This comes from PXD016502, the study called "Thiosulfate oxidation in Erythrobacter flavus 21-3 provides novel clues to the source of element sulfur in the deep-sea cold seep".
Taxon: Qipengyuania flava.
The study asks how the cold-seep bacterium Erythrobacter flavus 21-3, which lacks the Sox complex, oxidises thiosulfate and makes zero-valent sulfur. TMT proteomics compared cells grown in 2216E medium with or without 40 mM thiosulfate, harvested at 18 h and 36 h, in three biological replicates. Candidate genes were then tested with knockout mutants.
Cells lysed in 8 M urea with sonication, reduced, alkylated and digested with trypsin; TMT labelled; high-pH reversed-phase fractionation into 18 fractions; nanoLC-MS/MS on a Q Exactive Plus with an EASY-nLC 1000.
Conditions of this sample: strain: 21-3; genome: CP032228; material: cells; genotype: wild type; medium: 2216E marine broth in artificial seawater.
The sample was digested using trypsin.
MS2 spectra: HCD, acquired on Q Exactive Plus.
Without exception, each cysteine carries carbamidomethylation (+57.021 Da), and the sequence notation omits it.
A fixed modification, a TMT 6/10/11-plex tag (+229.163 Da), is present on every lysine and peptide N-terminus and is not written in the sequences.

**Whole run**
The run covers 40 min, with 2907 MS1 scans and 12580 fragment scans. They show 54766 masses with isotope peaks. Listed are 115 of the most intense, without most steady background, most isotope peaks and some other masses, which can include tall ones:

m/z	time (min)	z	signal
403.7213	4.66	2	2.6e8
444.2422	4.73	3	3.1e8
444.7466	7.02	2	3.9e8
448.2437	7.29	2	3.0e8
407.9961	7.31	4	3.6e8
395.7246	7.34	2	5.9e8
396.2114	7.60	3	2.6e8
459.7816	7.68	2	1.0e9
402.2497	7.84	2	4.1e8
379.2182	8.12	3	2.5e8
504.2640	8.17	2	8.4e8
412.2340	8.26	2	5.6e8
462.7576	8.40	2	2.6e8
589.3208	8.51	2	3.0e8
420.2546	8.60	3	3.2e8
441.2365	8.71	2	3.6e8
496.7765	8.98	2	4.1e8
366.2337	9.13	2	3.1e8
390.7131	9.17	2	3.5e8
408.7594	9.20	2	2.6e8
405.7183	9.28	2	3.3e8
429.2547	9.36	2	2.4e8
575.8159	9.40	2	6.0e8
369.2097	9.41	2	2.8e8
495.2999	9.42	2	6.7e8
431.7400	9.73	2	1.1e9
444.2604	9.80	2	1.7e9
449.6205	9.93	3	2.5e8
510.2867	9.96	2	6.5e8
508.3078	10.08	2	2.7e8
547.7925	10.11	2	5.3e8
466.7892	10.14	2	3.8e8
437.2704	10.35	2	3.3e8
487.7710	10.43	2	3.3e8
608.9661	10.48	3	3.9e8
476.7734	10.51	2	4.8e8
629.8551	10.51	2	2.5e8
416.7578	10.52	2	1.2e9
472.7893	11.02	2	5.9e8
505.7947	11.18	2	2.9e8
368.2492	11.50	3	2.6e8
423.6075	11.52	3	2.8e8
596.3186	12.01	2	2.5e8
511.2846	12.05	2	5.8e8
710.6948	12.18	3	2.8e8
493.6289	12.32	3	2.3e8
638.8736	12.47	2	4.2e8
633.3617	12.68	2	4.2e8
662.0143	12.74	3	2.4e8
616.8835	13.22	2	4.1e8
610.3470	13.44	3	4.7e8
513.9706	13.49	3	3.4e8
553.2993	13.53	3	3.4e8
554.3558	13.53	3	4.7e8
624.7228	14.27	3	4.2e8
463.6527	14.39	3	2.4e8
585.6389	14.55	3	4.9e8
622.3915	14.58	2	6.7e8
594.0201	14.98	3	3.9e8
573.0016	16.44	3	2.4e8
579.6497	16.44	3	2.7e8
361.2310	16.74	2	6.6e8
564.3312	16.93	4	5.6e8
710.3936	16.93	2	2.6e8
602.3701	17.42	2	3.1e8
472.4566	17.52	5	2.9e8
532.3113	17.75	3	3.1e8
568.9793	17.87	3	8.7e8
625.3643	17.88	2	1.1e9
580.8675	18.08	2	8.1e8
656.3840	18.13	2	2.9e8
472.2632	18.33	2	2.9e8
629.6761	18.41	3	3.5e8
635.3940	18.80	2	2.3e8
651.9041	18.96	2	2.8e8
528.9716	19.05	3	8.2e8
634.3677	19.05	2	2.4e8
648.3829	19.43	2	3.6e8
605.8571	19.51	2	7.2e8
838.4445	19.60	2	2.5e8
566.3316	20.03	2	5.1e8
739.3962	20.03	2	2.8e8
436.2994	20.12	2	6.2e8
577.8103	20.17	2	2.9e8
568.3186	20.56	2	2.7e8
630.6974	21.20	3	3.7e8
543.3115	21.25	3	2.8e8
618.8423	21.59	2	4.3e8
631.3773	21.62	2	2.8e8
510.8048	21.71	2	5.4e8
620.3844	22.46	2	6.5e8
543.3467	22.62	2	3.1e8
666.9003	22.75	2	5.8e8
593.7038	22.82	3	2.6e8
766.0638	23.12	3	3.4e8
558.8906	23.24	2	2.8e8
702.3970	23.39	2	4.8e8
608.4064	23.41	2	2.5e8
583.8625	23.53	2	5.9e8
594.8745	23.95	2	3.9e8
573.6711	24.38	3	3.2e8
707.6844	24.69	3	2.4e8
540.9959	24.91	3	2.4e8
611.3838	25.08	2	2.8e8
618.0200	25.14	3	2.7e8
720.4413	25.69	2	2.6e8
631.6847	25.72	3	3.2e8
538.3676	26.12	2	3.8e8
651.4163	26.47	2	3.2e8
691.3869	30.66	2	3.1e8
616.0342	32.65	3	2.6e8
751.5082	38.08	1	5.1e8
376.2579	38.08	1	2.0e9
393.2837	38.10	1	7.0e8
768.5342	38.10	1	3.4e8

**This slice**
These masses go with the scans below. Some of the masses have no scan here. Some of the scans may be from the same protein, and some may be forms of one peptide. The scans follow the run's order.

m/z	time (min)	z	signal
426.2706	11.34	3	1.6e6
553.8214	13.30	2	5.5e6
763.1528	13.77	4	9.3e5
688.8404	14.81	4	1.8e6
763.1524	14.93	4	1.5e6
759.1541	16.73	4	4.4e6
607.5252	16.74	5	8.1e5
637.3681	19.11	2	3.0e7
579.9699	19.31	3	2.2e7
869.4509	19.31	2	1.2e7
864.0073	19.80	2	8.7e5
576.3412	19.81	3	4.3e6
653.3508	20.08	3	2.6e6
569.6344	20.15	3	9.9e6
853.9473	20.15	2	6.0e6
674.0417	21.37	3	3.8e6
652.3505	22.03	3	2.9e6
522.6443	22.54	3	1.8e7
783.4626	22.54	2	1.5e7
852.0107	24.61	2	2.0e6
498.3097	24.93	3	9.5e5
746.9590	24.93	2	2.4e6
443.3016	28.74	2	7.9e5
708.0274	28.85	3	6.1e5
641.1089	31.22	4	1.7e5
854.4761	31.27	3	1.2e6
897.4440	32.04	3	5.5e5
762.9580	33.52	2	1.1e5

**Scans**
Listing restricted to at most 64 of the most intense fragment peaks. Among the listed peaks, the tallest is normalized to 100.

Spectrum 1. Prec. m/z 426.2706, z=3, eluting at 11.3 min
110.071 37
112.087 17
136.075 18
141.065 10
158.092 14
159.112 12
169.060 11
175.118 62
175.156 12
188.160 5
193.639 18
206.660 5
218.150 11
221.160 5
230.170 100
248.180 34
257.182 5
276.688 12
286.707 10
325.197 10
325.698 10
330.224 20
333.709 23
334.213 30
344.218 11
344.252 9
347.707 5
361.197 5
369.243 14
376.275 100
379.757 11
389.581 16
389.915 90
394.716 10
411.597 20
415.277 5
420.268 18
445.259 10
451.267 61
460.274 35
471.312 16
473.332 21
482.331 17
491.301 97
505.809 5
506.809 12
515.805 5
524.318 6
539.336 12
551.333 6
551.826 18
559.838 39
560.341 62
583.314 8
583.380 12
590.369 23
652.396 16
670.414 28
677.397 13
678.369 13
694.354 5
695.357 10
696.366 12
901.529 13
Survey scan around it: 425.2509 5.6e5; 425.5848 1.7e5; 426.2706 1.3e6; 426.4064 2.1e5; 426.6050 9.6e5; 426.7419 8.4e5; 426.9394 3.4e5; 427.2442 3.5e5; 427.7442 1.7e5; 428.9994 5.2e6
Labelled peaks: 376.28: y1; 491.30: y2; 590.37: y3; 677.40: y4; 193.64: b1^2; 344.22: b4^2; 901.53: b6; 451.27: b6^2; 482.33: b2-NH3; 583.38: b3-NH3; 670.41: b4-NH3; 420.27: prec-H2O^3; 112.09: R-NH3 immonium; 230.17: whole tag
Top candidate: RLTSVDK (confidence 0.99)
Source protein: 3-isopropylmalate dehydrogenase (leuB, A0A3T1CJZ6, Qipengyuania flava)

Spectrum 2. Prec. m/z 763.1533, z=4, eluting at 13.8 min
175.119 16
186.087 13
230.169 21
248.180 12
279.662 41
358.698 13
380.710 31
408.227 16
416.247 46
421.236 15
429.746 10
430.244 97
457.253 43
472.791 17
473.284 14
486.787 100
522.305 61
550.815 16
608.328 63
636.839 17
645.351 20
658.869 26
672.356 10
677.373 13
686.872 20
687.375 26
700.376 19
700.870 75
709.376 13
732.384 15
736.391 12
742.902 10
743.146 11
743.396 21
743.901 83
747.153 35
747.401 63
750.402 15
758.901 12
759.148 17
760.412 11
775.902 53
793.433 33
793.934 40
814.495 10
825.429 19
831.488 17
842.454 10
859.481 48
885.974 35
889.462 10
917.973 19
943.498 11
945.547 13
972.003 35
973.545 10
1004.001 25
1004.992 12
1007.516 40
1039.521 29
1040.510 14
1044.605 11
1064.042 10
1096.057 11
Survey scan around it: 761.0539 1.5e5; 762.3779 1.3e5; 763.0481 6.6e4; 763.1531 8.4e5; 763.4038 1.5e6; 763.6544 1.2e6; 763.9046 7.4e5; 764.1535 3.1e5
Labelled peaks: 175.12: y1; 457.25: y4; 945.55: y6; 1044.61: y7; 658.87: y10^2; 732.38: y11^2; 775.90: y12^2; 825.43: y13^2; 889.46: y14^2; 917.97: y15^2; 1004.00: y17^2; 1039.52: y18^2; 1096.06: y19^2; 279.66: b3^2; 760.41: b5; 380.71: b5^2; 859.48: b6; 430.24: b6^2; 486.79: b7^2; 522.31: b8^2; 550.82: b9^2; 608.33: b10^2; 636.84: b11^2; 700.87: b12^2; 750.40: b13^2; 743.90: y12-CH4SO^2; 793.43: y13-CH4SO^2; 885.97: y15-CH4SO^2; 972.00: y17-CH4SO^2; 1007.52: y18-CH4SO^2; 842.45: b6-NH3; 421.24: b6-H2O^2; 831.49: a6; 747.15: prec-CH4SO^4; 758.90: prec-NH3^4; 186.09: internal GQ; 230.17: whole tag; 747.40: prec-CH4SO^4+i; 759.15: prec-NH3^4+i; 793.93: y13-CH4SO^2+i
Top candidate: RGDTTVIAGDGQVSM[Oxidation]GNTVMKPNAR (confidence 0.98)
Source protein: ATP-dependent protease subunit HslV (hslV, A0A3T1CL36, Qipengyuania flava)

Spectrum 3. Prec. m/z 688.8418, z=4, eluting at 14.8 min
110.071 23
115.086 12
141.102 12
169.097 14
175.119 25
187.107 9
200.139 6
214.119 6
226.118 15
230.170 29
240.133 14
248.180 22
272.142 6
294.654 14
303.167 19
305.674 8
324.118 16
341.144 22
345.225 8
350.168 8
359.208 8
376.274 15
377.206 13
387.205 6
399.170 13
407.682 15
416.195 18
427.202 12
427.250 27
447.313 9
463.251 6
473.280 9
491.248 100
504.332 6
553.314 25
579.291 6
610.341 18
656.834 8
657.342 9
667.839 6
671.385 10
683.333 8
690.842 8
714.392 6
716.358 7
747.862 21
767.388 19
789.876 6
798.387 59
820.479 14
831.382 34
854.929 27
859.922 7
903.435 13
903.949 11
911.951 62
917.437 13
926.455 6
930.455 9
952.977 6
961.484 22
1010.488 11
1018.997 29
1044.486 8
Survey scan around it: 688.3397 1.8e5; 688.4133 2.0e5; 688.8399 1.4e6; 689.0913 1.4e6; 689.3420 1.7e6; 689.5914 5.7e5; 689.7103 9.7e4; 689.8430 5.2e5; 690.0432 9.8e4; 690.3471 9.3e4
Labelled peaks: 175.12: y1; 345.23: y3; 473.28: y4; 610.34: y5; 305.67: y5^2; 820.48: y7; 553.31: y9^2; 690.84: y11^2; 747.86: y12^2; 798.39: y13^2; 854.93: y14^2; 911.95: y15^2; 961.48: y16^2; 1019.00: y17^2; 377.21: b1; 491.25: b2; 716.36: b4; 831.38: b5; 930.46: b6; 1044.49: b7; 789.88: y13-NH3^2; 903.44: y15-NH3^2; 952.98: y16-NH3^2; 1010.49: y17-NH3^2; 427.25: b2-CH4SO; 767.39: b5-CH4SO; 463.25: a2; 214.12: internal VN; 226.12: internal PQ; 341.14: internal PQD; 110.07: H immonium; 230.17: whole tag
Top candidate: M[Oxidation]NPQDVNLTNCDREPIHQLGR (confidence 0.99)
Source protein: histidine kinase (EKJ_26850, A0A3T1CM07, Qipengyuania flava)

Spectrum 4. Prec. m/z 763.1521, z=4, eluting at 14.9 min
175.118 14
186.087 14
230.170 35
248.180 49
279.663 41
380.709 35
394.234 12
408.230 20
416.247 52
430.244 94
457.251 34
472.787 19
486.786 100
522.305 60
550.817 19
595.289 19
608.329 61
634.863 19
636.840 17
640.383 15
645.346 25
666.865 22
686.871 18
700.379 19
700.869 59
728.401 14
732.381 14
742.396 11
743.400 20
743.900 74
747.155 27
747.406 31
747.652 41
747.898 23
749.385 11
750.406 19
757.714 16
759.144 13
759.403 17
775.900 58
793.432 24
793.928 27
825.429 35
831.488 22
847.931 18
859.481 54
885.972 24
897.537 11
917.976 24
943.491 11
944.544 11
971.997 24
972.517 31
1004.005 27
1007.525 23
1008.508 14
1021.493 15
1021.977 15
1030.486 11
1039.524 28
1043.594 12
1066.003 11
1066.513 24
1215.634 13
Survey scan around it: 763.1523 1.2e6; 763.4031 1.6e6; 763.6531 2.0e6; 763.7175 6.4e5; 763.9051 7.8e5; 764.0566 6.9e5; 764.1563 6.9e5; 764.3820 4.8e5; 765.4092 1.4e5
The same precursor as scan 2. A modification may sit on another residue here, which would move the fragments between the two sites. Shared peaks include that scan's y1, y4, y11^2, y12^2, y13^2, y15^2, y17^2 and y18^2.
Labelled peaks: 175.12: y1; 457.25: y4; 666.87: y10^2; 732.38: y11^2; 775.90: y12^2; 825.43: y13^2; 917.98: y15^2; 1004.01: y17^2; 1039.52: y18^2; 279.66: b3^2; 380.71: b5^2; 859.48: b6; 430.24: b6^2; 486.79: b7^2; 1043.59: b8; 522.31: b8^2; 550.82: b9^2; 608.33: b10^2; 636.84: b11^2; 700.87: b12^2; 750.41: b13^2; 634.86: y10-CH4SO^2; 743.90: y12-CH4SO^2; 793.43: y13-CH4SO^2; 885.97: y15-CH4SO^2; 972.00: y17-CH4SO^2; 1007.53: y18-CH4SO^2; 742.40: b5-H2O; 831.49: a6; 747.16: prec-CH4SO^4; 186.09: internal GQ; 230.17: whole tag; 747.41: prec-CH4SO^4+i; 747.65: prec-CH4SO^4+2i; 747.90: prec-CH4SO^4+3i; 793.93: y13-CH4SO^2+i
Top candidate: RGDTTVIAGDGQVSMGNTVM[Oxidation]KPNAR (confidence 0.85) / RGDTTVIAGDGQVSM[Oxidation]GNTVMKPNAR (confidence 0.10)
Same sequence; the site is what is uncertain.
Source protein: ATP-dependent protease subunit HslV (hslV, A0A3T1CL36, Qipengyuania flava)

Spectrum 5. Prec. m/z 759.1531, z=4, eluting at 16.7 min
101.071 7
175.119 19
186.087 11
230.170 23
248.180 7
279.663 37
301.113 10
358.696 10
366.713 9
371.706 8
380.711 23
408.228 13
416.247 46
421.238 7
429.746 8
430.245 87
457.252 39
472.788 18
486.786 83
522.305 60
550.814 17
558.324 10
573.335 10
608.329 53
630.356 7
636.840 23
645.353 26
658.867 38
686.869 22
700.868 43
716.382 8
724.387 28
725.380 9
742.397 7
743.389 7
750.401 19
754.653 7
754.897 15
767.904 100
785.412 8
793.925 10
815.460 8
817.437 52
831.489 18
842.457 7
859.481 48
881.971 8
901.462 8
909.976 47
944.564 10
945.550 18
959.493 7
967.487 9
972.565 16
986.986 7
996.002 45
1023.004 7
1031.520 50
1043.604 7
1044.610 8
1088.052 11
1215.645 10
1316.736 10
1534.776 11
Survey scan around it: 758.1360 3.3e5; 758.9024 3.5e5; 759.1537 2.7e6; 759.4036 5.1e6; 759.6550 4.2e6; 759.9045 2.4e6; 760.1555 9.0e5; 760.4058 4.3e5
Compared with scan 4, this peptide measures about 16.00 Da lighter. Shared peaks include that scan's b8^2, b9^2, b10^2, b11^2, b12^2, b13^2, y1 and y4. Moved by the same mass, divided by the ion's charge: that scan's y10^2 to 658.87, y11^2 to 724.39, y12^2 to 767.90, y13^2 to 817.44, y15^2 to 909.98.
Labelled peaks: 175.12: y1; 457.25: y4; 945.55: y6; 1044.61: y7; 573.34: y8^2; 630.36: y9^2; 1316.74: y10; 658.87: y10^2; 724.39: y11^2; 767.90: y12^2; 817.44: y13^2; 909.98: y15^2; 967.49: y16^2; 996.00: y17^2; 1031.52: y18^2; 1088.05: y19^2; 558.32: b3; 279.66: b3^2; 380.71: b5^2; 859.48: b6; 430.25: b6^2; 972.57: b7; 486.79: b7^2; 1043.60: b8; 522.31: b8^2; 550.81: b9^2; 1215.65: b10; 608.33: b10^2; 636.84: b11^2; 700.87: b12^2; 750.40: b13^2; 793.93: b14^2; 901.46: y15-NH3^2; 1023.00: y18-NH3^2; 742.40: b5-H2O; 743.39: b5-NH3; 371.71: b5-H2O^2; 842.46: b6-NH3; 421.24: b6-H2O^2; 785.41: b14-NH3^2; 986.99: b18-NH3^2; 831.49: a6; 944.56: a7; 754.65: prec-H2O^4; 754.90: prec-NH3^4; 186.09: internal GQ; 301.11: internal DGQ; 101.07: Q immonium; 230.17: whole tag
Top candidate: RGDTTVIAGDGQVSMGNTVMKPNAR (confidence 0.99)
Source protein: ATP-dependent protease subunit HslV (hslV, A0A3T1CL36, Qipengyuania flava)

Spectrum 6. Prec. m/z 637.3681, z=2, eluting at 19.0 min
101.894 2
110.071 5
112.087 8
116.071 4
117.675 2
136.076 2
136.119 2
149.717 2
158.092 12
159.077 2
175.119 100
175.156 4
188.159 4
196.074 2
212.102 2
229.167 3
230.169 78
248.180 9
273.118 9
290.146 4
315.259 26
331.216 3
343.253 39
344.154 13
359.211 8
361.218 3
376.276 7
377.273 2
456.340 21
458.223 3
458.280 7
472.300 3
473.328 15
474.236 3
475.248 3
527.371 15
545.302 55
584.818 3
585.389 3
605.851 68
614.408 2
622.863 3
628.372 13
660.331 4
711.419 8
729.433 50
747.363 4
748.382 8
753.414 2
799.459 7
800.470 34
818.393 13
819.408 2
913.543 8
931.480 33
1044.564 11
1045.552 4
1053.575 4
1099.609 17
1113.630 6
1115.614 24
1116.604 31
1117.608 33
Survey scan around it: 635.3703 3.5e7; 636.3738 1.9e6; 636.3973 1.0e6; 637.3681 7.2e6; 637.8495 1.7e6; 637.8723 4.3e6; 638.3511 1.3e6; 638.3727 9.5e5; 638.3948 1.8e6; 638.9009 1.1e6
Labelled peaks: 175.12: y1; 290.15: y2; 545.30: y5; 660.33: y6; 747.36: y7; 818.39: y8; 931.48: y9; 343.25: b1; 456.34: b2; 527.37: b3; 614.41: b4; 729.43: b5; 800.47: b6; 913.54: b7; 1099.61: b9; 158.09: y1-NH3; 273.12: y2-NH3; 344.15: y3-NH3; 711.42: b5-H2O; 315.26: a1; 628.37: prec-H2O^2; 159.08: internal AS; 112.09: R-NH3 immonium; 230.17: whole tag
Top candidate: ILASDAIADR (confidence 0.99)
Source protein: histidine kinase (EKJ_26850, A0A3T1CM07, Qipengyuania flava)

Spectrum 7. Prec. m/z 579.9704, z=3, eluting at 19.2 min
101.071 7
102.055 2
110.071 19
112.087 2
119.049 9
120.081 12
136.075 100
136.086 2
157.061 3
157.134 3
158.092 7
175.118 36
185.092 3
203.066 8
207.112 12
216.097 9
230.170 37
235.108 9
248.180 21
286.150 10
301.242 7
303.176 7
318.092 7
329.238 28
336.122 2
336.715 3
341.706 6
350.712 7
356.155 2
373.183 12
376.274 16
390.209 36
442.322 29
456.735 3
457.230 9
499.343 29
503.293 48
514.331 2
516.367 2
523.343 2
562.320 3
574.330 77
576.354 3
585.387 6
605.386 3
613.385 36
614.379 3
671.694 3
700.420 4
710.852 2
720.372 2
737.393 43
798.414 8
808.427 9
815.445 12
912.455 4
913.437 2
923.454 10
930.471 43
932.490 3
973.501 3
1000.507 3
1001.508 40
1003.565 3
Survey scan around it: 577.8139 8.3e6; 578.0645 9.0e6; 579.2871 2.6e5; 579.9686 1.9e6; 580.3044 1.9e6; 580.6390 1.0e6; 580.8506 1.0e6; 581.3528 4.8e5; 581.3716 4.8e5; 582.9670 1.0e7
Labelled peaks: 175.12: y1; 303.18: y2; 390.21: y3; 503.29: y4; 574.33: y5; 737.39: y6; 808.43: y7; 923.45: y8; 329.24: b1; 442.32: b2; 499.34: b3; 613.39: b4; 700.42: b5; 815.45: b6; 930.47: b7; 1001.51: b8; 158.09: y1-NH3; 286.15: y2-NH3; 373.18: y3-NH3; 720.37: y6-NH3; 798.41: b6-NH3; 912.46: b7-H2O; 913.44: b7-NH3; 301.24: a1; 585.39: a4; 203.07: internal SD; 207.11: internal AY-CO; 216.10: internal SQ; 235.11: internal AY; 318.09: internal SDD; 101.07: Q immonium; 112.09: R-NH3 immonium; 136.08: Y immonium; 230.17: whole tag
Top candidate: VLGNSDDAYALSQR (confidence 0.99)
Source protein: Transporter (EKJ_03030, A0A3T1CER5, Qipengyuania flava)

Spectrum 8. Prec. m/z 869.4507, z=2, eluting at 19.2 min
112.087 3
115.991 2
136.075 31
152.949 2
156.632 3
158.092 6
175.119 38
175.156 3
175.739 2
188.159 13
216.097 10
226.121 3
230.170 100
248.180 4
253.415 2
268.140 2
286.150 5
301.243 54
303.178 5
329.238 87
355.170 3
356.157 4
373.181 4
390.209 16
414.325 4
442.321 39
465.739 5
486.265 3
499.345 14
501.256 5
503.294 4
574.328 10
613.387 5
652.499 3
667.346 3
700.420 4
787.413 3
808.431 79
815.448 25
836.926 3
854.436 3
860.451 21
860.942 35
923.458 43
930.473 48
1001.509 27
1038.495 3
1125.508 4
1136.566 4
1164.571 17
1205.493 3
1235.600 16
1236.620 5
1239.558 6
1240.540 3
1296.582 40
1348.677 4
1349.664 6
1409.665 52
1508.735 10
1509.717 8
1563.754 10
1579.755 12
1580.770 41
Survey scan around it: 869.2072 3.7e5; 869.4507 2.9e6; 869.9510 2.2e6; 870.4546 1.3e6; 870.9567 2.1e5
Same neutral mass as scan 7, at another charge and at about the same time. The peaks in common include scan 7's b8, y1, y2, y3, y4, y5, y7 and y8.
Labelled peaks: 175.12: y1; 303.18: y2; 390.21: y3; 503.29: y4; 574.33: y5; 808.43: y7; 923.46: y8; 1038.50: y9; 1125.51: y10; 1239.56: y11; 1296.58: y12; 1409.67: y13; 329.24: b1; 442.32: b2; 499.35: b3; 613.39: b4; 700.42: b5; 815.45: b6; 930.47: b7; 1001.51: b8; 1164.57: b9; 1235.60: b10; 158.09: y1-NH3; 286.15: y2-NH3; 373.18: y3-NH3; 486.27: y4-NH3; 301.24: a1; 414.33: a2; 860.45: prec-H2O^2; 860.94: prec-NH3^2; 216.10: internal SQ; 112.09: R-NH3 immonium; 136.08: Y immonium; 230.17: whole tag
Top candidate: VLGNSDDAYALSQR (confidence 0.99)
Source protein: Transporter (EKJ_03030, A0A3T1CER5, Qipengyuania flava)

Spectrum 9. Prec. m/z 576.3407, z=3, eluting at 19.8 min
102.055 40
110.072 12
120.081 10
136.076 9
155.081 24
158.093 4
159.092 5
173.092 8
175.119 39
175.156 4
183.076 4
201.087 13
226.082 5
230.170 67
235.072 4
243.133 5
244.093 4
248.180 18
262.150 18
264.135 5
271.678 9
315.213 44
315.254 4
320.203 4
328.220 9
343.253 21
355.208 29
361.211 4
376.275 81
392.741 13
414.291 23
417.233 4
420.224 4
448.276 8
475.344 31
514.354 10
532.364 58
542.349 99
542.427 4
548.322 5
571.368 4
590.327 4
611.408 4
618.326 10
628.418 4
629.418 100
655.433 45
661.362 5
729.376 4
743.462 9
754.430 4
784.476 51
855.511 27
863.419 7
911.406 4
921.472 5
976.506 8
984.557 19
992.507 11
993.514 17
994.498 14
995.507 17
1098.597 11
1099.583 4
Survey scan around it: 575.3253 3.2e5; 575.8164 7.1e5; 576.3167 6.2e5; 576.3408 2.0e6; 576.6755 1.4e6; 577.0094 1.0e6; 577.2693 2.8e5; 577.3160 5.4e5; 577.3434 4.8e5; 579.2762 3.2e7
Labelled peaks: 376.28: y1; 475.34: y2; 532.36: y3; 629.42: y4; 315.21: y4^2; 743.46: y5; 343.25: b1; 414.29: b2; 542.35: b3; 655.43: b4; 784.48: b5; 855.51: b6; 984.56: b7; 1098.60: b8; 611.41: y4-H2O; 514.35: a3; 155.08: internal PG; 173.09: internal EA-CO; 183.08: internal EA-H2O; 201.09: internal EA; 226.08: internal EN-H2O; 243.13: internal IE; 244.09: internal EN; 102.06: E immonium; 230.17: whole tag
Top candidate: IAQIEAENPGVK (confidence 0.99)
Source protein: Transporter (EKJ_03030, A0A3T1CER5, Qipengyuania flava)

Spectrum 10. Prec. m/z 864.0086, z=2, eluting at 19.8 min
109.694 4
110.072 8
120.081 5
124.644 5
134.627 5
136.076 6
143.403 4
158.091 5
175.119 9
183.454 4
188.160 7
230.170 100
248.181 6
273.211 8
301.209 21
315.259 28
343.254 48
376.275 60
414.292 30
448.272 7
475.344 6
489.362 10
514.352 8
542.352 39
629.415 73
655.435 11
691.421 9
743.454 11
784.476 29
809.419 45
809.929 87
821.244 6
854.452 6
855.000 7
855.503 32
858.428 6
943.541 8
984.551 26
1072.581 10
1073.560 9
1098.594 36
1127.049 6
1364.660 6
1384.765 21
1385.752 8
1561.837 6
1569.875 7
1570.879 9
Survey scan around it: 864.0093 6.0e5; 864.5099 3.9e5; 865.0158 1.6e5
The same neutral mass as scan 9, at another charge and at about the same time. Recurring here: scan 9's b5, b6, b7, b8, y1, y2, y4 and y5.
Labelled peaks: 376.28: y1; 475.34: y2; 629.42: y4; 743.45: y5; 943.54: y7; 1072.58: y8; 1384.77: y11; 343.25: b1; 414.29: b2; 542.35: b3; 655.44: b4; 784.48: b5; 855.50: b6; 984.55: b7; 1098.59: b8; 315.26: a1; 514.35: a3; 855.00: prec-H2O^2; 230.17: whole tag
Top candidate: IAQIEAENPGVK (confidence 0.99)
Source protein: Transporter (EKJ_03030, A0A3T1CER5, Qipengyuania flava)

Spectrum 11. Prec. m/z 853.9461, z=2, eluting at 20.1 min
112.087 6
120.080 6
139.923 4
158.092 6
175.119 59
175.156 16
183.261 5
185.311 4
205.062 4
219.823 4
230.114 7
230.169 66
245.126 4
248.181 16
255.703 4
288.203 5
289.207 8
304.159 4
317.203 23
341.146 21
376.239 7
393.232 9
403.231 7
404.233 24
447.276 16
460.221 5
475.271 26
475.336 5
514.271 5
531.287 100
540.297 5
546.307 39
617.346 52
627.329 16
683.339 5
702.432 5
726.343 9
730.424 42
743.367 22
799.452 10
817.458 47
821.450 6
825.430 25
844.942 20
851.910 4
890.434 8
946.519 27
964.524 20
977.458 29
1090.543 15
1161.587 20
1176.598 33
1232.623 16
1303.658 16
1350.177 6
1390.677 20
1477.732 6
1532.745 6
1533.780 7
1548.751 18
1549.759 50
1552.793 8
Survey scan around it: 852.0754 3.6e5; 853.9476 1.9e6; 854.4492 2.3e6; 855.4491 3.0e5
Labelled peaks: 175.12: y1; 304.16: y2; 403.23: y3; 531.29: y4; 743.37: y6; 890.43: y7; 977.46: y8; 1090.54: y9; 1161.59: y10; 1232.62: y11; 1303.66: y12; 1390.68: y13; 317.20: b1; 404.23: b2; 475.27: b3; 546.31: b4; 617.35: b5; 730.42: b6; 817.46: b7; 964.52: b8; 1176.60: b10; 158.09: y1-NH3; 726.34: y6-NH3; 799.45: b7-H2O; 946.52: b8-H2O; 289.21: a1; 376.24: a2; 447.28: a3; 702.43: a6; 844.94: prec-H2O^2; 230.11: internal SAA; 245.13: internal FP; 341.15: internal PDQ; 112.09: R-NH3 immonium; 120.08: F immonium; 230.17: whole tag
Top candidate: SSAAALSFPDQVER (confidence 0.99)
Source protein: histidine kinase (EKJ_26850, A0A3T1CM07, Qipengyuania flava)

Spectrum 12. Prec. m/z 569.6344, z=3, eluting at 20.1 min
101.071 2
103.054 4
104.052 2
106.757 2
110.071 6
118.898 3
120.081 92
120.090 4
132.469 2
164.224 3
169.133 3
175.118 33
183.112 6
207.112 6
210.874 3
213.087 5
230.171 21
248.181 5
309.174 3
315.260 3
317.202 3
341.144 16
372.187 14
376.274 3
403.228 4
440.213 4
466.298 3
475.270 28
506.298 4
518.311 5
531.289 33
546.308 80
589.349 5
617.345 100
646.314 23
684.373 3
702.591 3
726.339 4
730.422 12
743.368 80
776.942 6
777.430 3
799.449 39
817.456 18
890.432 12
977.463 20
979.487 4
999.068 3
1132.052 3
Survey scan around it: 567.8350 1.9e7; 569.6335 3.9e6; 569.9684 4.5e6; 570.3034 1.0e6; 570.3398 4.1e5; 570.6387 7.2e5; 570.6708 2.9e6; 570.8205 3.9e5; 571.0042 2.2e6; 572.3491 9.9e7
The same neutral mass as scan 11, in a different charge state and at about the same time. The peaks in common include scan 11's b6, b7, y1, y3, y4, y6, y7 and y8.
Labelled peaks: 175.12: y1; 403.23: y3; 531.29: y4; 646.31: y5; 743.37: y6; 372.19: y6^2; 890.43: y7; 977.46: y8; 317.20: b1; 475.27: b3; 546.31: b4; 617.35: b5; 730.42: b6; 817.46: b7; 726.34: y6-NH3; 799.45: b7-H2O; 518.31: a4; 589.35: a5; 213.09: internal PD; 341.14: internal PDQ; 440.21: internal PDQV; 101.07: Q immonium; 120.08: F immonium; 230.17: whole tag
Top candidate: SSAAALSFPDQVER (confidence 0.99)
Source protein: histidine kinase (EKJ_26850, A0A3T1CM07, Qipengyuania flava)

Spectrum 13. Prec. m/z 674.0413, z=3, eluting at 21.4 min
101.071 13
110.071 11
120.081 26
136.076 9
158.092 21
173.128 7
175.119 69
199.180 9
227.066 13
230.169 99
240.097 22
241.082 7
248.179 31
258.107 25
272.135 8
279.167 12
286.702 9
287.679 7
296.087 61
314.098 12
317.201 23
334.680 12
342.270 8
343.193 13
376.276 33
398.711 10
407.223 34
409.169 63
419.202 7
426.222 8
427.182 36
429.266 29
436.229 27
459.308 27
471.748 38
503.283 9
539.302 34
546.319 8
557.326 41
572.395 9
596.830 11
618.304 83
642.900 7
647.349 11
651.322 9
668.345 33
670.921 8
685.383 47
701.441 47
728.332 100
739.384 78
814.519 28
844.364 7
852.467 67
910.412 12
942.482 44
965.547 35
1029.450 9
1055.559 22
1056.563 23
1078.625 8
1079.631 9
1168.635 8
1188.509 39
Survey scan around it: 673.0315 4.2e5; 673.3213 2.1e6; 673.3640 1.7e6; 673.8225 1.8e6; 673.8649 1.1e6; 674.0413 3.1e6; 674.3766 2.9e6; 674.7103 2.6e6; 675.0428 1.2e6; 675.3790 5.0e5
Labelled peaks: 175.12: y1; 426.22: y3; 539.30: y4; 668.35: y5; 334.68: y5^2; 739.38: y6; 852.47: y7; 965.55: y8; 1078.63: y9; 429.27: b2; 557.33: b3; 685.38: b4; 942.48: b6; 1055.56: b7; 1168.64: b8; 158.09: y1-NH3; 651.32: y5-NH3; 101.07: Q immonium; 110.07: H immonium; 230.17: whole tag; 1056.56: b7+i; 1079.63: y9+i
Top candidate: AQQQQELLIAELNHR (confidence 0.99)
Source protein: histidine kinase (EKJ_26850, A0A3T1CM07, Qipengyuania flava)

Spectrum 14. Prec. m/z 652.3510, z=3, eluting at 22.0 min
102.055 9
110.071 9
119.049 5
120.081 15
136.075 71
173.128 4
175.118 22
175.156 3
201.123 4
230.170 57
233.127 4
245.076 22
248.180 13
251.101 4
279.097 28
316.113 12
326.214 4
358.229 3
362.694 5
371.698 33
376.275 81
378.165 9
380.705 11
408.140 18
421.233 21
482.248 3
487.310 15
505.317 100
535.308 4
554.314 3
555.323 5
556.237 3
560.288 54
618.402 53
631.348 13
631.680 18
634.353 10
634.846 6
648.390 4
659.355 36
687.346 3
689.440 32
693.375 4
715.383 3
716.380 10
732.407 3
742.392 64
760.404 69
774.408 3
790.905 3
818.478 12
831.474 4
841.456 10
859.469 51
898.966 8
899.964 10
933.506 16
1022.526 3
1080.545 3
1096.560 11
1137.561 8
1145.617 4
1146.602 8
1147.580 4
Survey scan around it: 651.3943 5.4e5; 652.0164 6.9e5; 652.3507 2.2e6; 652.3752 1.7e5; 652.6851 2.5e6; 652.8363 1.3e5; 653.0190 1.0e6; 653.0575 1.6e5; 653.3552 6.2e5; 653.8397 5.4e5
Labelled peaks: 376.28: y1; 505.32: y2; 618.40: y3; 689.44: y4; 818.48: y5; 933.51: y6; 1096.56: y7; 358.23: b2; 560.29: b4; 659.36: b5; 760.40: b6; 859.47: b7; 1022.53: b8; 1137.56: b9; 487.31: y2-H2O; 790.91: y12-NH3^2; 742.39: b6-H2O; 841.46: b7-H2O; 732.41: a6; 831.47: a7; 173.13: internal VT-CO; 201.12: internal VT; 245.08: internal DE; 251.10: internal YD-CO; 279.10: internal YD; 316.11: internal DEA; 378.17: internal VYD; 408.14: internal YDE; 102.06: E immonium; 136.08: Y immonium; 230.17: whole tag
Top candidate: GASDVTVYDEALEK (confidence 0.99)
Source protein: Transporter (EKJ_03030, A0A3T1CER5, Qipengyuania flava)

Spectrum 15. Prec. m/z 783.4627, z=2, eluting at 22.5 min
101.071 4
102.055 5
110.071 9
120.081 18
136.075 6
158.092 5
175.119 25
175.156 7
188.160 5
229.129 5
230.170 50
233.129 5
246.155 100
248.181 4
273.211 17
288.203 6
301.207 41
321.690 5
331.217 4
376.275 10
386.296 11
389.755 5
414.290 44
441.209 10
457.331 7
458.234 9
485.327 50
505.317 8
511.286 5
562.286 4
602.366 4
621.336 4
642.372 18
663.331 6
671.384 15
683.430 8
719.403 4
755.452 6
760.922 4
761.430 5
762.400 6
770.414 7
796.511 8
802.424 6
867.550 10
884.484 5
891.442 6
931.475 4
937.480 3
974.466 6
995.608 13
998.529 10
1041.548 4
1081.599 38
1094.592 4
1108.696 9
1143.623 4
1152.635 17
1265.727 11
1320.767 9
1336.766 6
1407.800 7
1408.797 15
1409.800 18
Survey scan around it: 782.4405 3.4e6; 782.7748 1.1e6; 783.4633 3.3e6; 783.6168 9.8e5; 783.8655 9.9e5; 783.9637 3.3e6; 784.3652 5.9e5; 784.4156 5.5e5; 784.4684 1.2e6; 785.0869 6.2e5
Labelled peaks: 175.12: y1; 246.16: y2; 458.23: y4; 770.41: y7; 1081.60: y10; 1152.64: y11; 1265.73: y12; 301.21: b1; 414.29: b2; 485.33: b3; 683.43: b5; 796.51: b6; 867.55: b7; 995.61: b8; 1108.70: b9; 1320.77: b11; 158.09: y1-NH3; 229.13: y2-NH3; 441.21: y4-NH3; 273.21: a1; 386.30: a2; 457.33: a3; 511.29: internal PTLAQ; 101.07: Q immonium; 230.17: whole tag
Top candidate: ALAPTLAQIPDAR (confidence 0.99)
Source protein: Transporter (EKJ_03030, A0A3T1CER5, Qipengyuania flava)

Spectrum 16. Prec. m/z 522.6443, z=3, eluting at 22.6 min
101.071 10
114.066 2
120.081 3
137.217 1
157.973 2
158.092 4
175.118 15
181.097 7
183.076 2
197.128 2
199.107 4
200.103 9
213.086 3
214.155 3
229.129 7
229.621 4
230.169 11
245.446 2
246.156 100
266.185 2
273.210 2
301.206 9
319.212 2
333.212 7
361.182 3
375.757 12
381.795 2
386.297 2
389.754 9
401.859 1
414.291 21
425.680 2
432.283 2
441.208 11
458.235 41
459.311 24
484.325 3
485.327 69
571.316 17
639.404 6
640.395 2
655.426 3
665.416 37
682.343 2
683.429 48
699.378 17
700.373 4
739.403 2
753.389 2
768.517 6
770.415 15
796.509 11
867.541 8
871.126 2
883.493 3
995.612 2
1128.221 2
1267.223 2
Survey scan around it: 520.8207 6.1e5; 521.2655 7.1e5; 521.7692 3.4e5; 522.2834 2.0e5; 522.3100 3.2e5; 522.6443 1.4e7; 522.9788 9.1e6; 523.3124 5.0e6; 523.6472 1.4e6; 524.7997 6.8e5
The same neutral mass as scan 15, at another charge and at about the same time. Recurring here: scan 15's b5, b6, b7, b8, y1, y2, y4 and y7.
Labelled peaks: 175.12: y1; 246.16: y2; 361.18: y3; 181.10: y3^2; 458.24: y4; 229.62: y4^2; 571.32: y5; 699.38: y6; 770.42: y7; 883.49: y8; 301.21: b1; 414.29: b2; 485.33: b3; 683.43: b5; 796.51: b6; 867.54: b7; 995.61: b8; 158.09: y1-NH3; 229.13: y2-NH3; 441.21: y4-NH3; 682.34: y6-NH3; 753.39: y7-NH3; 665.42: b5-H2O; 273.21: a1; 386.30: a2; 768.52: a6; 199.11: internal PT; 200.10: internal AQ; 213.09: internal PD; 101.07: Q immonium; 230.17: whole tag
Top candidate: ALAPTLAQIPDAR (confidence 0.99)
Source protein: Transporter (EKJ_03030, A0A3T1CER5, Qipengyuania flava)

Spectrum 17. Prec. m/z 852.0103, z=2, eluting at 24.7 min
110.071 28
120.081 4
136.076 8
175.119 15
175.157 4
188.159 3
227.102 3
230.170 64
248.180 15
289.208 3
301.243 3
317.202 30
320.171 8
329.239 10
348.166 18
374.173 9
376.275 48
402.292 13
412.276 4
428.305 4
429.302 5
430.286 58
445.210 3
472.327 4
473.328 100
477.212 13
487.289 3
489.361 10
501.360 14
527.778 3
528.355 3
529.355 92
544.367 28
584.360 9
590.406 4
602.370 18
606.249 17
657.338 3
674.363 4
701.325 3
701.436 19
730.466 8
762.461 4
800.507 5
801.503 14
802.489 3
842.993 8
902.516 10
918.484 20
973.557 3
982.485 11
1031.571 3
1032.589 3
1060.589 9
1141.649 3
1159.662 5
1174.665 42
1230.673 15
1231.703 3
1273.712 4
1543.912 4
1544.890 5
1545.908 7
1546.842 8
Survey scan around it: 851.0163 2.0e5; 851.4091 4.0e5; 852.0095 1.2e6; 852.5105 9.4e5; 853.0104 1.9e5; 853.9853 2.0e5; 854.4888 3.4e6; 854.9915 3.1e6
Labelled peaks: 376.28: y1; 473.33: y2; 544.37: y3; 730.47: y5; 801.50: y6; 1174.67: y9; 317.20: b1; 430.29: b2; 529.36: b3; 902.52: b6; 973.56: b7; 1060.59: b8; 1159.66: b9; 412.28: b2-H2O; 1141.65: b9-H2O; 289.21: a1; 402.29: a2; 501.36: a3; 1032.59: a8; 374.17: internal PFE; 445.21: internal PFEA; 120.08: F immonium; 230.17: whole tag
Top candidate: SIVPFEASVAPK (confidence 0.99)
Source protein: ATP-binding protein (D0Y83_00160, A0A5P6N7F3, Qipengyuania flava)

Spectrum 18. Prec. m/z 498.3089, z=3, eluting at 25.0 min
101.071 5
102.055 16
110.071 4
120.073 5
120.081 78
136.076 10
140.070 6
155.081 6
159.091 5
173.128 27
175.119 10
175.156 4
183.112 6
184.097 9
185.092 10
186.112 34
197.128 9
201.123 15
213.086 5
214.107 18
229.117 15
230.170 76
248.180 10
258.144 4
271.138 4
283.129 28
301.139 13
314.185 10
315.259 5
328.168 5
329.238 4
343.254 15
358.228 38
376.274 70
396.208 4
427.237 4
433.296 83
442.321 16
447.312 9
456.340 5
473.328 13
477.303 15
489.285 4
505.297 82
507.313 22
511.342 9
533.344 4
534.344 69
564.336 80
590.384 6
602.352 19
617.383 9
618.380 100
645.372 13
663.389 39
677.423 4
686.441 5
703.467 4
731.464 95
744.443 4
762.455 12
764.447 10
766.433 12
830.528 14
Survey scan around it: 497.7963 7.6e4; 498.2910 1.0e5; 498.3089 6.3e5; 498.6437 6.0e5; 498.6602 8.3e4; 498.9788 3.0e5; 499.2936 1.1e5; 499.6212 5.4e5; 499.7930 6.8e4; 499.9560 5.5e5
Labelled peaks: 376.27: y1; 433.30: y2; 534.34: y3; 663.39: y4; 762.46: y5; 358.23: b1; 505.30: b2; 618.38: b3; 731.46: b4; 830.53: b5; 645.37: y4-H2O; 744.44: y5-H2O; 477.30: a2; 590.38: a3; 703.47: a4; 201.12: internal VE-CO; 229.12: internal VE; 101.07: Q immonium; 102.06: E immonium; 120.08: F immonium; 230.17: whole tag
Top candidate: QFLLVETGK (confidence 0.99)
Source protein: ATP-binding protein (D0Y83_00160, A0A5P6N7F3, Qipengyuania flava)

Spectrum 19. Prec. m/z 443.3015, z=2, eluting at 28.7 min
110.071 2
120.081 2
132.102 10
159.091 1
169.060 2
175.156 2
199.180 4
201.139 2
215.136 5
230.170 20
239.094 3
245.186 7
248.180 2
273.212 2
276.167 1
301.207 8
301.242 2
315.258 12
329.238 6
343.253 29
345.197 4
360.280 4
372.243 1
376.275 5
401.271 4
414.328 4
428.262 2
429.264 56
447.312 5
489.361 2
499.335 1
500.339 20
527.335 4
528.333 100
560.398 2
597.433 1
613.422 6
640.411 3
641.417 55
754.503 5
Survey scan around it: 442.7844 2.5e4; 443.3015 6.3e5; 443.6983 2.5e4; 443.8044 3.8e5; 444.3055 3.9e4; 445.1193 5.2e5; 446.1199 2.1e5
Labelled peaks: 132.10: y1; 245.19: y2; 301.21: b1; 528.33: b4; 641.42: b5; 754.50: b6; 273.21: a1; 500.34: a4; 613.42: a5; 230.17: whole tag
Top candidate: AVGALII (confidence 0.25) / AVGALLL (confidence 0.25) / AVGAIIL (confidence 0.25) / another sequence or form (confidence 0.25)
These differ only by I and L, which have the same mass.
Source protein: histidine kinase (EKJ_26850, A0A3T1CM07, Qipengyuania flava), if the peptide is right

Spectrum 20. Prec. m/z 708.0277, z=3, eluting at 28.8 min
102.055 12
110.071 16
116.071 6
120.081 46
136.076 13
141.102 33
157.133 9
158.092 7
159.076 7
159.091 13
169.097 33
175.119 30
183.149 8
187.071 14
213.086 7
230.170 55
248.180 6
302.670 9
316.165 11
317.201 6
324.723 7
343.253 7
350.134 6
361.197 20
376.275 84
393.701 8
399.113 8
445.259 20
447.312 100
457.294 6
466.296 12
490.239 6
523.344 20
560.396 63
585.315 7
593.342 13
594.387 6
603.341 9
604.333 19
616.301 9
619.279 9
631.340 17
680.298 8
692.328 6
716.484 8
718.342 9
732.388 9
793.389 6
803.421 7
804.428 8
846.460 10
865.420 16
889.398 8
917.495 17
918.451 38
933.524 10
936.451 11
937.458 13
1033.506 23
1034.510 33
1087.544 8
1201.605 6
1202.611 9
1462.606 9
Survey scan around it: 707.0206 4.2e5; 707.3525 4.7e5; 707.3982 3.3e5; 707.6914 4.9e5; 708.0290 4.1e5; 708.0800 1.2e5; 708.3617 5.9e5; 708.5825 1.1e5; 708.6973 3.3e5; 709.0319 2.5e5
Labelled peaks: 175.12: y1; 361.20: y2; 490.24: y3; 619.28: y4; 718.34: y5; 865.42: y6; 936.45: y7; 1033.51: y8; 1201.61: y10; 317.20: b1; 445.26: b2; 631.34: b3; 732.39: b4; 803.42: b5; 918.45: b6; 158.09: y1-NH3; 603.34: a3; 316.17: internal PAF; 102.06: E immonium; 120.08: F immonium; 159.09: W immonium; 230.17: whole tag; 804.43: b5+i; 937.46: y7+i; 1034.51: y8+i; 1202.61: y10+i
Top candidate: SQWTADPAPAFVEEWR via the M+3 peak (confidence 0.90)
Source protein: ATP-binding protein (D0Y83_00160, A0A5P6N7F3, Qipengyuania flava)

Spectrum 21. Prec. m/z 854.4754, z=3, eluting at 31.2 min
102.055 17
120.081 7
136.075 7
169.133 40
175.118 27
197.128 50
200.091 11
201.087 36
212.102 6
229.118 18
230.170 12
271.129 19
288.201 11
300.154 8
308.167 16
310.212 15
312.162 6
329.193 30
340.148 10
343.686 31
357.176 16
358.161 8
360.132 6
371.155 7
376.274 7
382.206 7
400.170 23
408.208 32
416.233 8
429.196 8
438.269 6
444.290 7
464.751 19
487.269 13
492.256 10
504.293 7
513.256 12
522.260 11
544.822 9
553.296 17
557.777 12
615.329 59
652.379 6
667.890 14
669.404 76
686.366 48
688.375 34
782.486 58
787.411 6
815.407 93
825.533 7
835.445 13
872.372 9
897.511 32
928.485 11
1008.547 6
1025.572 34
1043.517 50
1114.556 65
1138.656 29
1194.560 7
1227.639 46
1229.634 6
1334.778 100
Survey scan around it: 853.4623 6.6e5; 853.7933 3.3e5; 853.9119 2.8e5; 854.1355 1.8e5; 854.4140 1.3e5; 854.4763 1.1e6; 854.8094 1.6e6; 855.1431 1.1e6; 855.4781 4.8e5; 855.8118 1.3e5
Labelled peaks: 175.12: y1; 288.20: y2; 444.29: y4; 669.40: y6; 782.49: y7; 897.51: y8; 1025.57: y9; 1138.66: y10; 1334.78: y12; 667.89: y12^2; 416.23: b2; 487.27: b3; 615.33: b4; 686.37: b5; 815.41: b6; 928.49: b7; 1043.52: b8; 1114.56: b9; 1227.64: b10; 652.38: y6-NH3; 1008.55: y9-NH3; 787.41: a6; 169.13: internal PV-CO; 197.13: internal PV; 201.09: internal EA; 229.12: internal ID; 300.15: internal IDA; 310.21: internal LPV; 340.15: internal EID-H2O; 357.18: internal LQD; 358.16: internal EID; 382.21: internal PQGV; 429.20: internal AEID; 438.27: internal PVLQ; 553.30: internal PVLQD; 102.06: E immonium; 230.17: whole tag
Top candidate: GEAQAEIDALPVLQDLPQGVIR (confidence 0.99)
Source protein: Transporter (EKJ_03030, A0A3T1CER5, Qipengyuania flava)

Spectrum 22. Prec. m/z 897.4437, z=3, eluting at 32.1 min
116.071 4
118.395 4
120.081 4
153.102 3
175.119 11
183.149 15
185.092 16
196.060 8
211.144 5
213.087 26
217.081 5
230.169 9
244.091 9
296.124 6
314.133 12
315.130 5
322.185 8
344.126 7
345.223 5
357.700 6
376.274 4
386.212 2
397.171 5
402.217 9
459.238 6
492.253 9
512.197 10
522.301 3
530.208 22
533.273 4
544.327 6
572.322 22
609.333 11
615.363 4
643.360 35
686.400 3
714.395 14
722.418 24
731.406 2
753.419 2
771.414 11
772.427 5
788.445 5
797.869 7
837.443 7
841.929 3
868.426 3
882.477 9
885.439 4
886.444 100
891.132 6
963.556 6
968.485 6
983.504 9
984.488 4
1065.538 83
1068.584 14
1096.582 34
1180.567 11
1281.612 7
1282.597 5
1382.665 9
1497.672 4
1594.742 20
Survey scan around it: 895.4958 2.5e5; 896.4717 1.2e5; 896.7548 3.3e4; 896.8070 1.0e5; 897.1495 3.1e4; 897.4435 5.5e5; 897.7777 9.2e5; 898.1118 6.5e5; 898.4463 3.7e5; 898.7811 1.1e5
Labelled peaks: 175.12: y1; 322.19: y2; 522.30: y4; 609.33: y5; 722.42: y6; 837.44: y7; 968.49: y8; 1065.54: y9; 533.27: y9^2; 1180.57: y10; 1281.61: y11; 1382.67: y12; 1497.67: y13; 1594.74: y14; 797.87: y14^2; 402.22: b2; 459.24: b3; 572.32: b4; 643.36: b5; 714.40: b6; 771.41: b7; 886.44: b8; 983.50: b9; 1096.58: b10; 868.43: b8-H2O; 544.33: a4; 615.36: a5; 686.40: a6; 1068.58: a10; 183.15: internal PL-CO; 185.09: internal DP-CO; 211.14: internal PL; 213.09: internal DP; 217.08: internal DT; 244.09: internal AGD; 296.12: internal PDT-H2O; 314.13: internal PDT; 315.13: internal AAGD; 344.13: internal DPM; 530.21: internal PDTTD; 120.08: F immonium; 230.17: whole tag
Top candidate: GDGLAAGDPLPDTTDPMDLSSLFR (confidence 0.99)
Source protein: ATP-binding protein (D0Y83_00160, A0A5P6N7F3, Qipengyuania flava)

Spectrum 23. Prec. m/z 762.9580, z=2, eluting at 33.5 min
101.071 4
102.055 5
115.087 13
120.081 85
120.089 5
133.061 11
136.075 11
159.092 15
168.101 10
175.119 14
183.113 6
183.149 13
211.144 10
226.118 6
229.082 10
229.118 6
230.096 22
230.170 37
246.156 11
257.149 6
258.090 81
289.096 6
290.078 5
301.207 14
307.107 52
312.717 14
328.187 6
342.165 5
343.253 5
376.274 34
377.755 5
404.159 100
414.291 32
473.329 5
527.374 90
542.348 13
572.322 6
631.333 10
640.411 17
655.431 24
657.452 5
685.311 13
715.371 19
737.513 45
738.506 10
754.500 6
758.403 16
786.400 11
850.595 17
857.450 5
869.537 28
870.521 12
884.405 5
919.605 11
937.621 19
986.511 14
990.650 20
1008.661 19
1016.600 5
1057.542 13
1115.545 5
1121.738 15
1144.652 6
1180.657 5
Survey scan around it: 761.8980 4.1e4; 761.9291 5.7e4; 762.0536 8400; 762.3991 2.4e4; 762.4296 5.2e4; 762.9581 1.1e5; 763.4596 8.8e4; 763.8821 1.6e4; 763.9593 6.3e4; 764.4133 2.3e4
Labelled peaks: 307.11: y2; 404.16: y3; 301.21: b1; 414.29: b2; 527.37: b3; 737.51: b5; 850.60: b6; 937.62: b7; 1008.66: b8; 1121.74: b9; 289.10: y2-H2O; 290.08: y2-NH3; 990.65: b8-H2O; 101.07: Q immonium; 230.17: whole tag
Top candidate: ALLPLISALPCQ (confidence 0.90)
Source protein: ATP-binding protein (D0Y83_00160, A0A5P6N7F3, Qipengyuania flava)

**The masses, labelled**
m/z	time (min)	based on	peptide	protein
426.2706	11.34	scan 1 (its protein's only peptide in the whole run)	RLTSVDK	leuB (rests on one peptide)
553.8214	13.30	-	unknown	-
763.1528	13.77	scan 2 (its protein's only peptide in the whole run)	RGDTTVIAGDGQVSM[Oxidation]GNTVMKPNAR	hslV (rests on one peptide)
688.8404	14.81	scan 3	M[Oxidation]NPQDVNLTNCDREPIHQLGR	histidine kinase (A0A3T1CM07)
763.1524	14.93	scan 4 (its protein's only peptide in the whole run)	RGDTTVIAGDGQVSMGNTVM[Oxidation]KPNAR (site uncertain)	hslV (rests on one peptide)
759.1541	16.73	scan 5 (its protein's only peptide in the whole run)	RGDTTVIAGDGQVSMGNTVMKPNAR	hslV (rests on one peptide)
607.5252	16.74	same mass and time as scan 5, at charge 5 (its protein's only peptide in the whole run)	RGDTTVIAGDGQVSMGNTVMKPNAR	hslV (rests on one peptide)
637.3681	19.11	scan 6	ILASDAIADR	histidine kinase (A0A3T1CM07)
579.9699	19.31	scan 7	VLGNSDDAYALSQR	Transporter (A0A3T1CER5)
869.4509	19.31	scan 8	VLGNSDDAYALSQR	Transporter (A0A3T1CER5)
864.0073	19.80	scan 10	IAQIEAENPGVK	Transporter (A0A3T1CER5)
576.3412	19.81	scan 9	IAQIEAENPGVK	Transporter (A0A3T1CER5)
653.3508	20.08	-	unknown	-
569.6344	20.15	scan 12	SSAAALSFPDQVER	histidine kinase (A0A3T1CM07)
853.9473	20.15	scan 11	SSAAALSFPDQVER	histidine kinase (A0A3T1CM07)
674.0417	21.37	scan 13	AQQQQELLIAELNHR	histidine kinase (A0A3T1CM07)
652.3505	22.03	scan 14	GASDVTVYDEALEK	Transporter (A0A3T1CER5)
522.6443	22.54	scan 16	ALAPTLAQIPDAR	Transporter (A0A3T1CER5)
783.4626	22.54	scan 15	ALAPTLAQIPDAR	Transporter (A0A3T1CER5)
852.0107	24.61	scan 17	SIVPFEASVAPK	ATP-binding protein (A0A5P6N7F3)
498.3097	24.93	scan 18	QFLLVETGK	ATP-binding protein (A0A5P6N7F3)
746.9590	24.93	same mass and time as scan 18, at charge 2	QFLLVETGK	ATP-binding protein (A0A5P6N7F3)
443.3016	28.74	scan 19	AVGALII (only a guess)	histidine kinase (A0A3T1CM07), if the peptide is right
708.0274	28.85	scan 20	SQWTADPAPAFVEEWR via the M+3 peak	ATP-binding protein (A0A5P6N7F3)
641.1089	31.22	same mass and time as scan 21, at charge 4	GEAQAEIDALPVLQDLPQGVIR	Transporter (A0A3T1CER5)
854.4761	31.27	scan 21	GEAQAEIDALPVLQDLPQGVIR	Transporter (A0A3T1CER5)
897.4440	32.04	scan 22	GDGLAAGDPLPDTTDPMDLSSLFR	ATP-binding protein (A0A5P6N7F3)
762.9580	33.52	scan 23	ALLPLISALPCQ	ATP-binding protein (A0A5P6N7F3)

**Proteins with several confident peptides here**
- Scans 3, 6, 11, 12 and 13: 4 peptides of histidine kinase (EKJ_26850, A0A3T1CM07, Qipengyuania flava). These scans cover residues 2-22, 75-88, 393-402 and 512-526 of its 850 residues. Scan 19 may belong here too.
- Scans 7, 8, 9, 10, 14, 15, 16 and 21: 5 peptides of Transporter (EKJ_03030, A0A3T1CER5, Qipengyuania flava). These scans cover residues 233-246, 292-317, 737-749 and 922-943 of its 1158 residues.
- Scans 17, 18, 20, 22 and 23: 5 peptides of ATP-binding protein (D0Y83_00160, A0A5P6N7F3, Qipengyuania flava). These scans cover residues 153-168, 597-605, 1200-1211, 1283-1294 and 1696-1719 of its 2060 residues.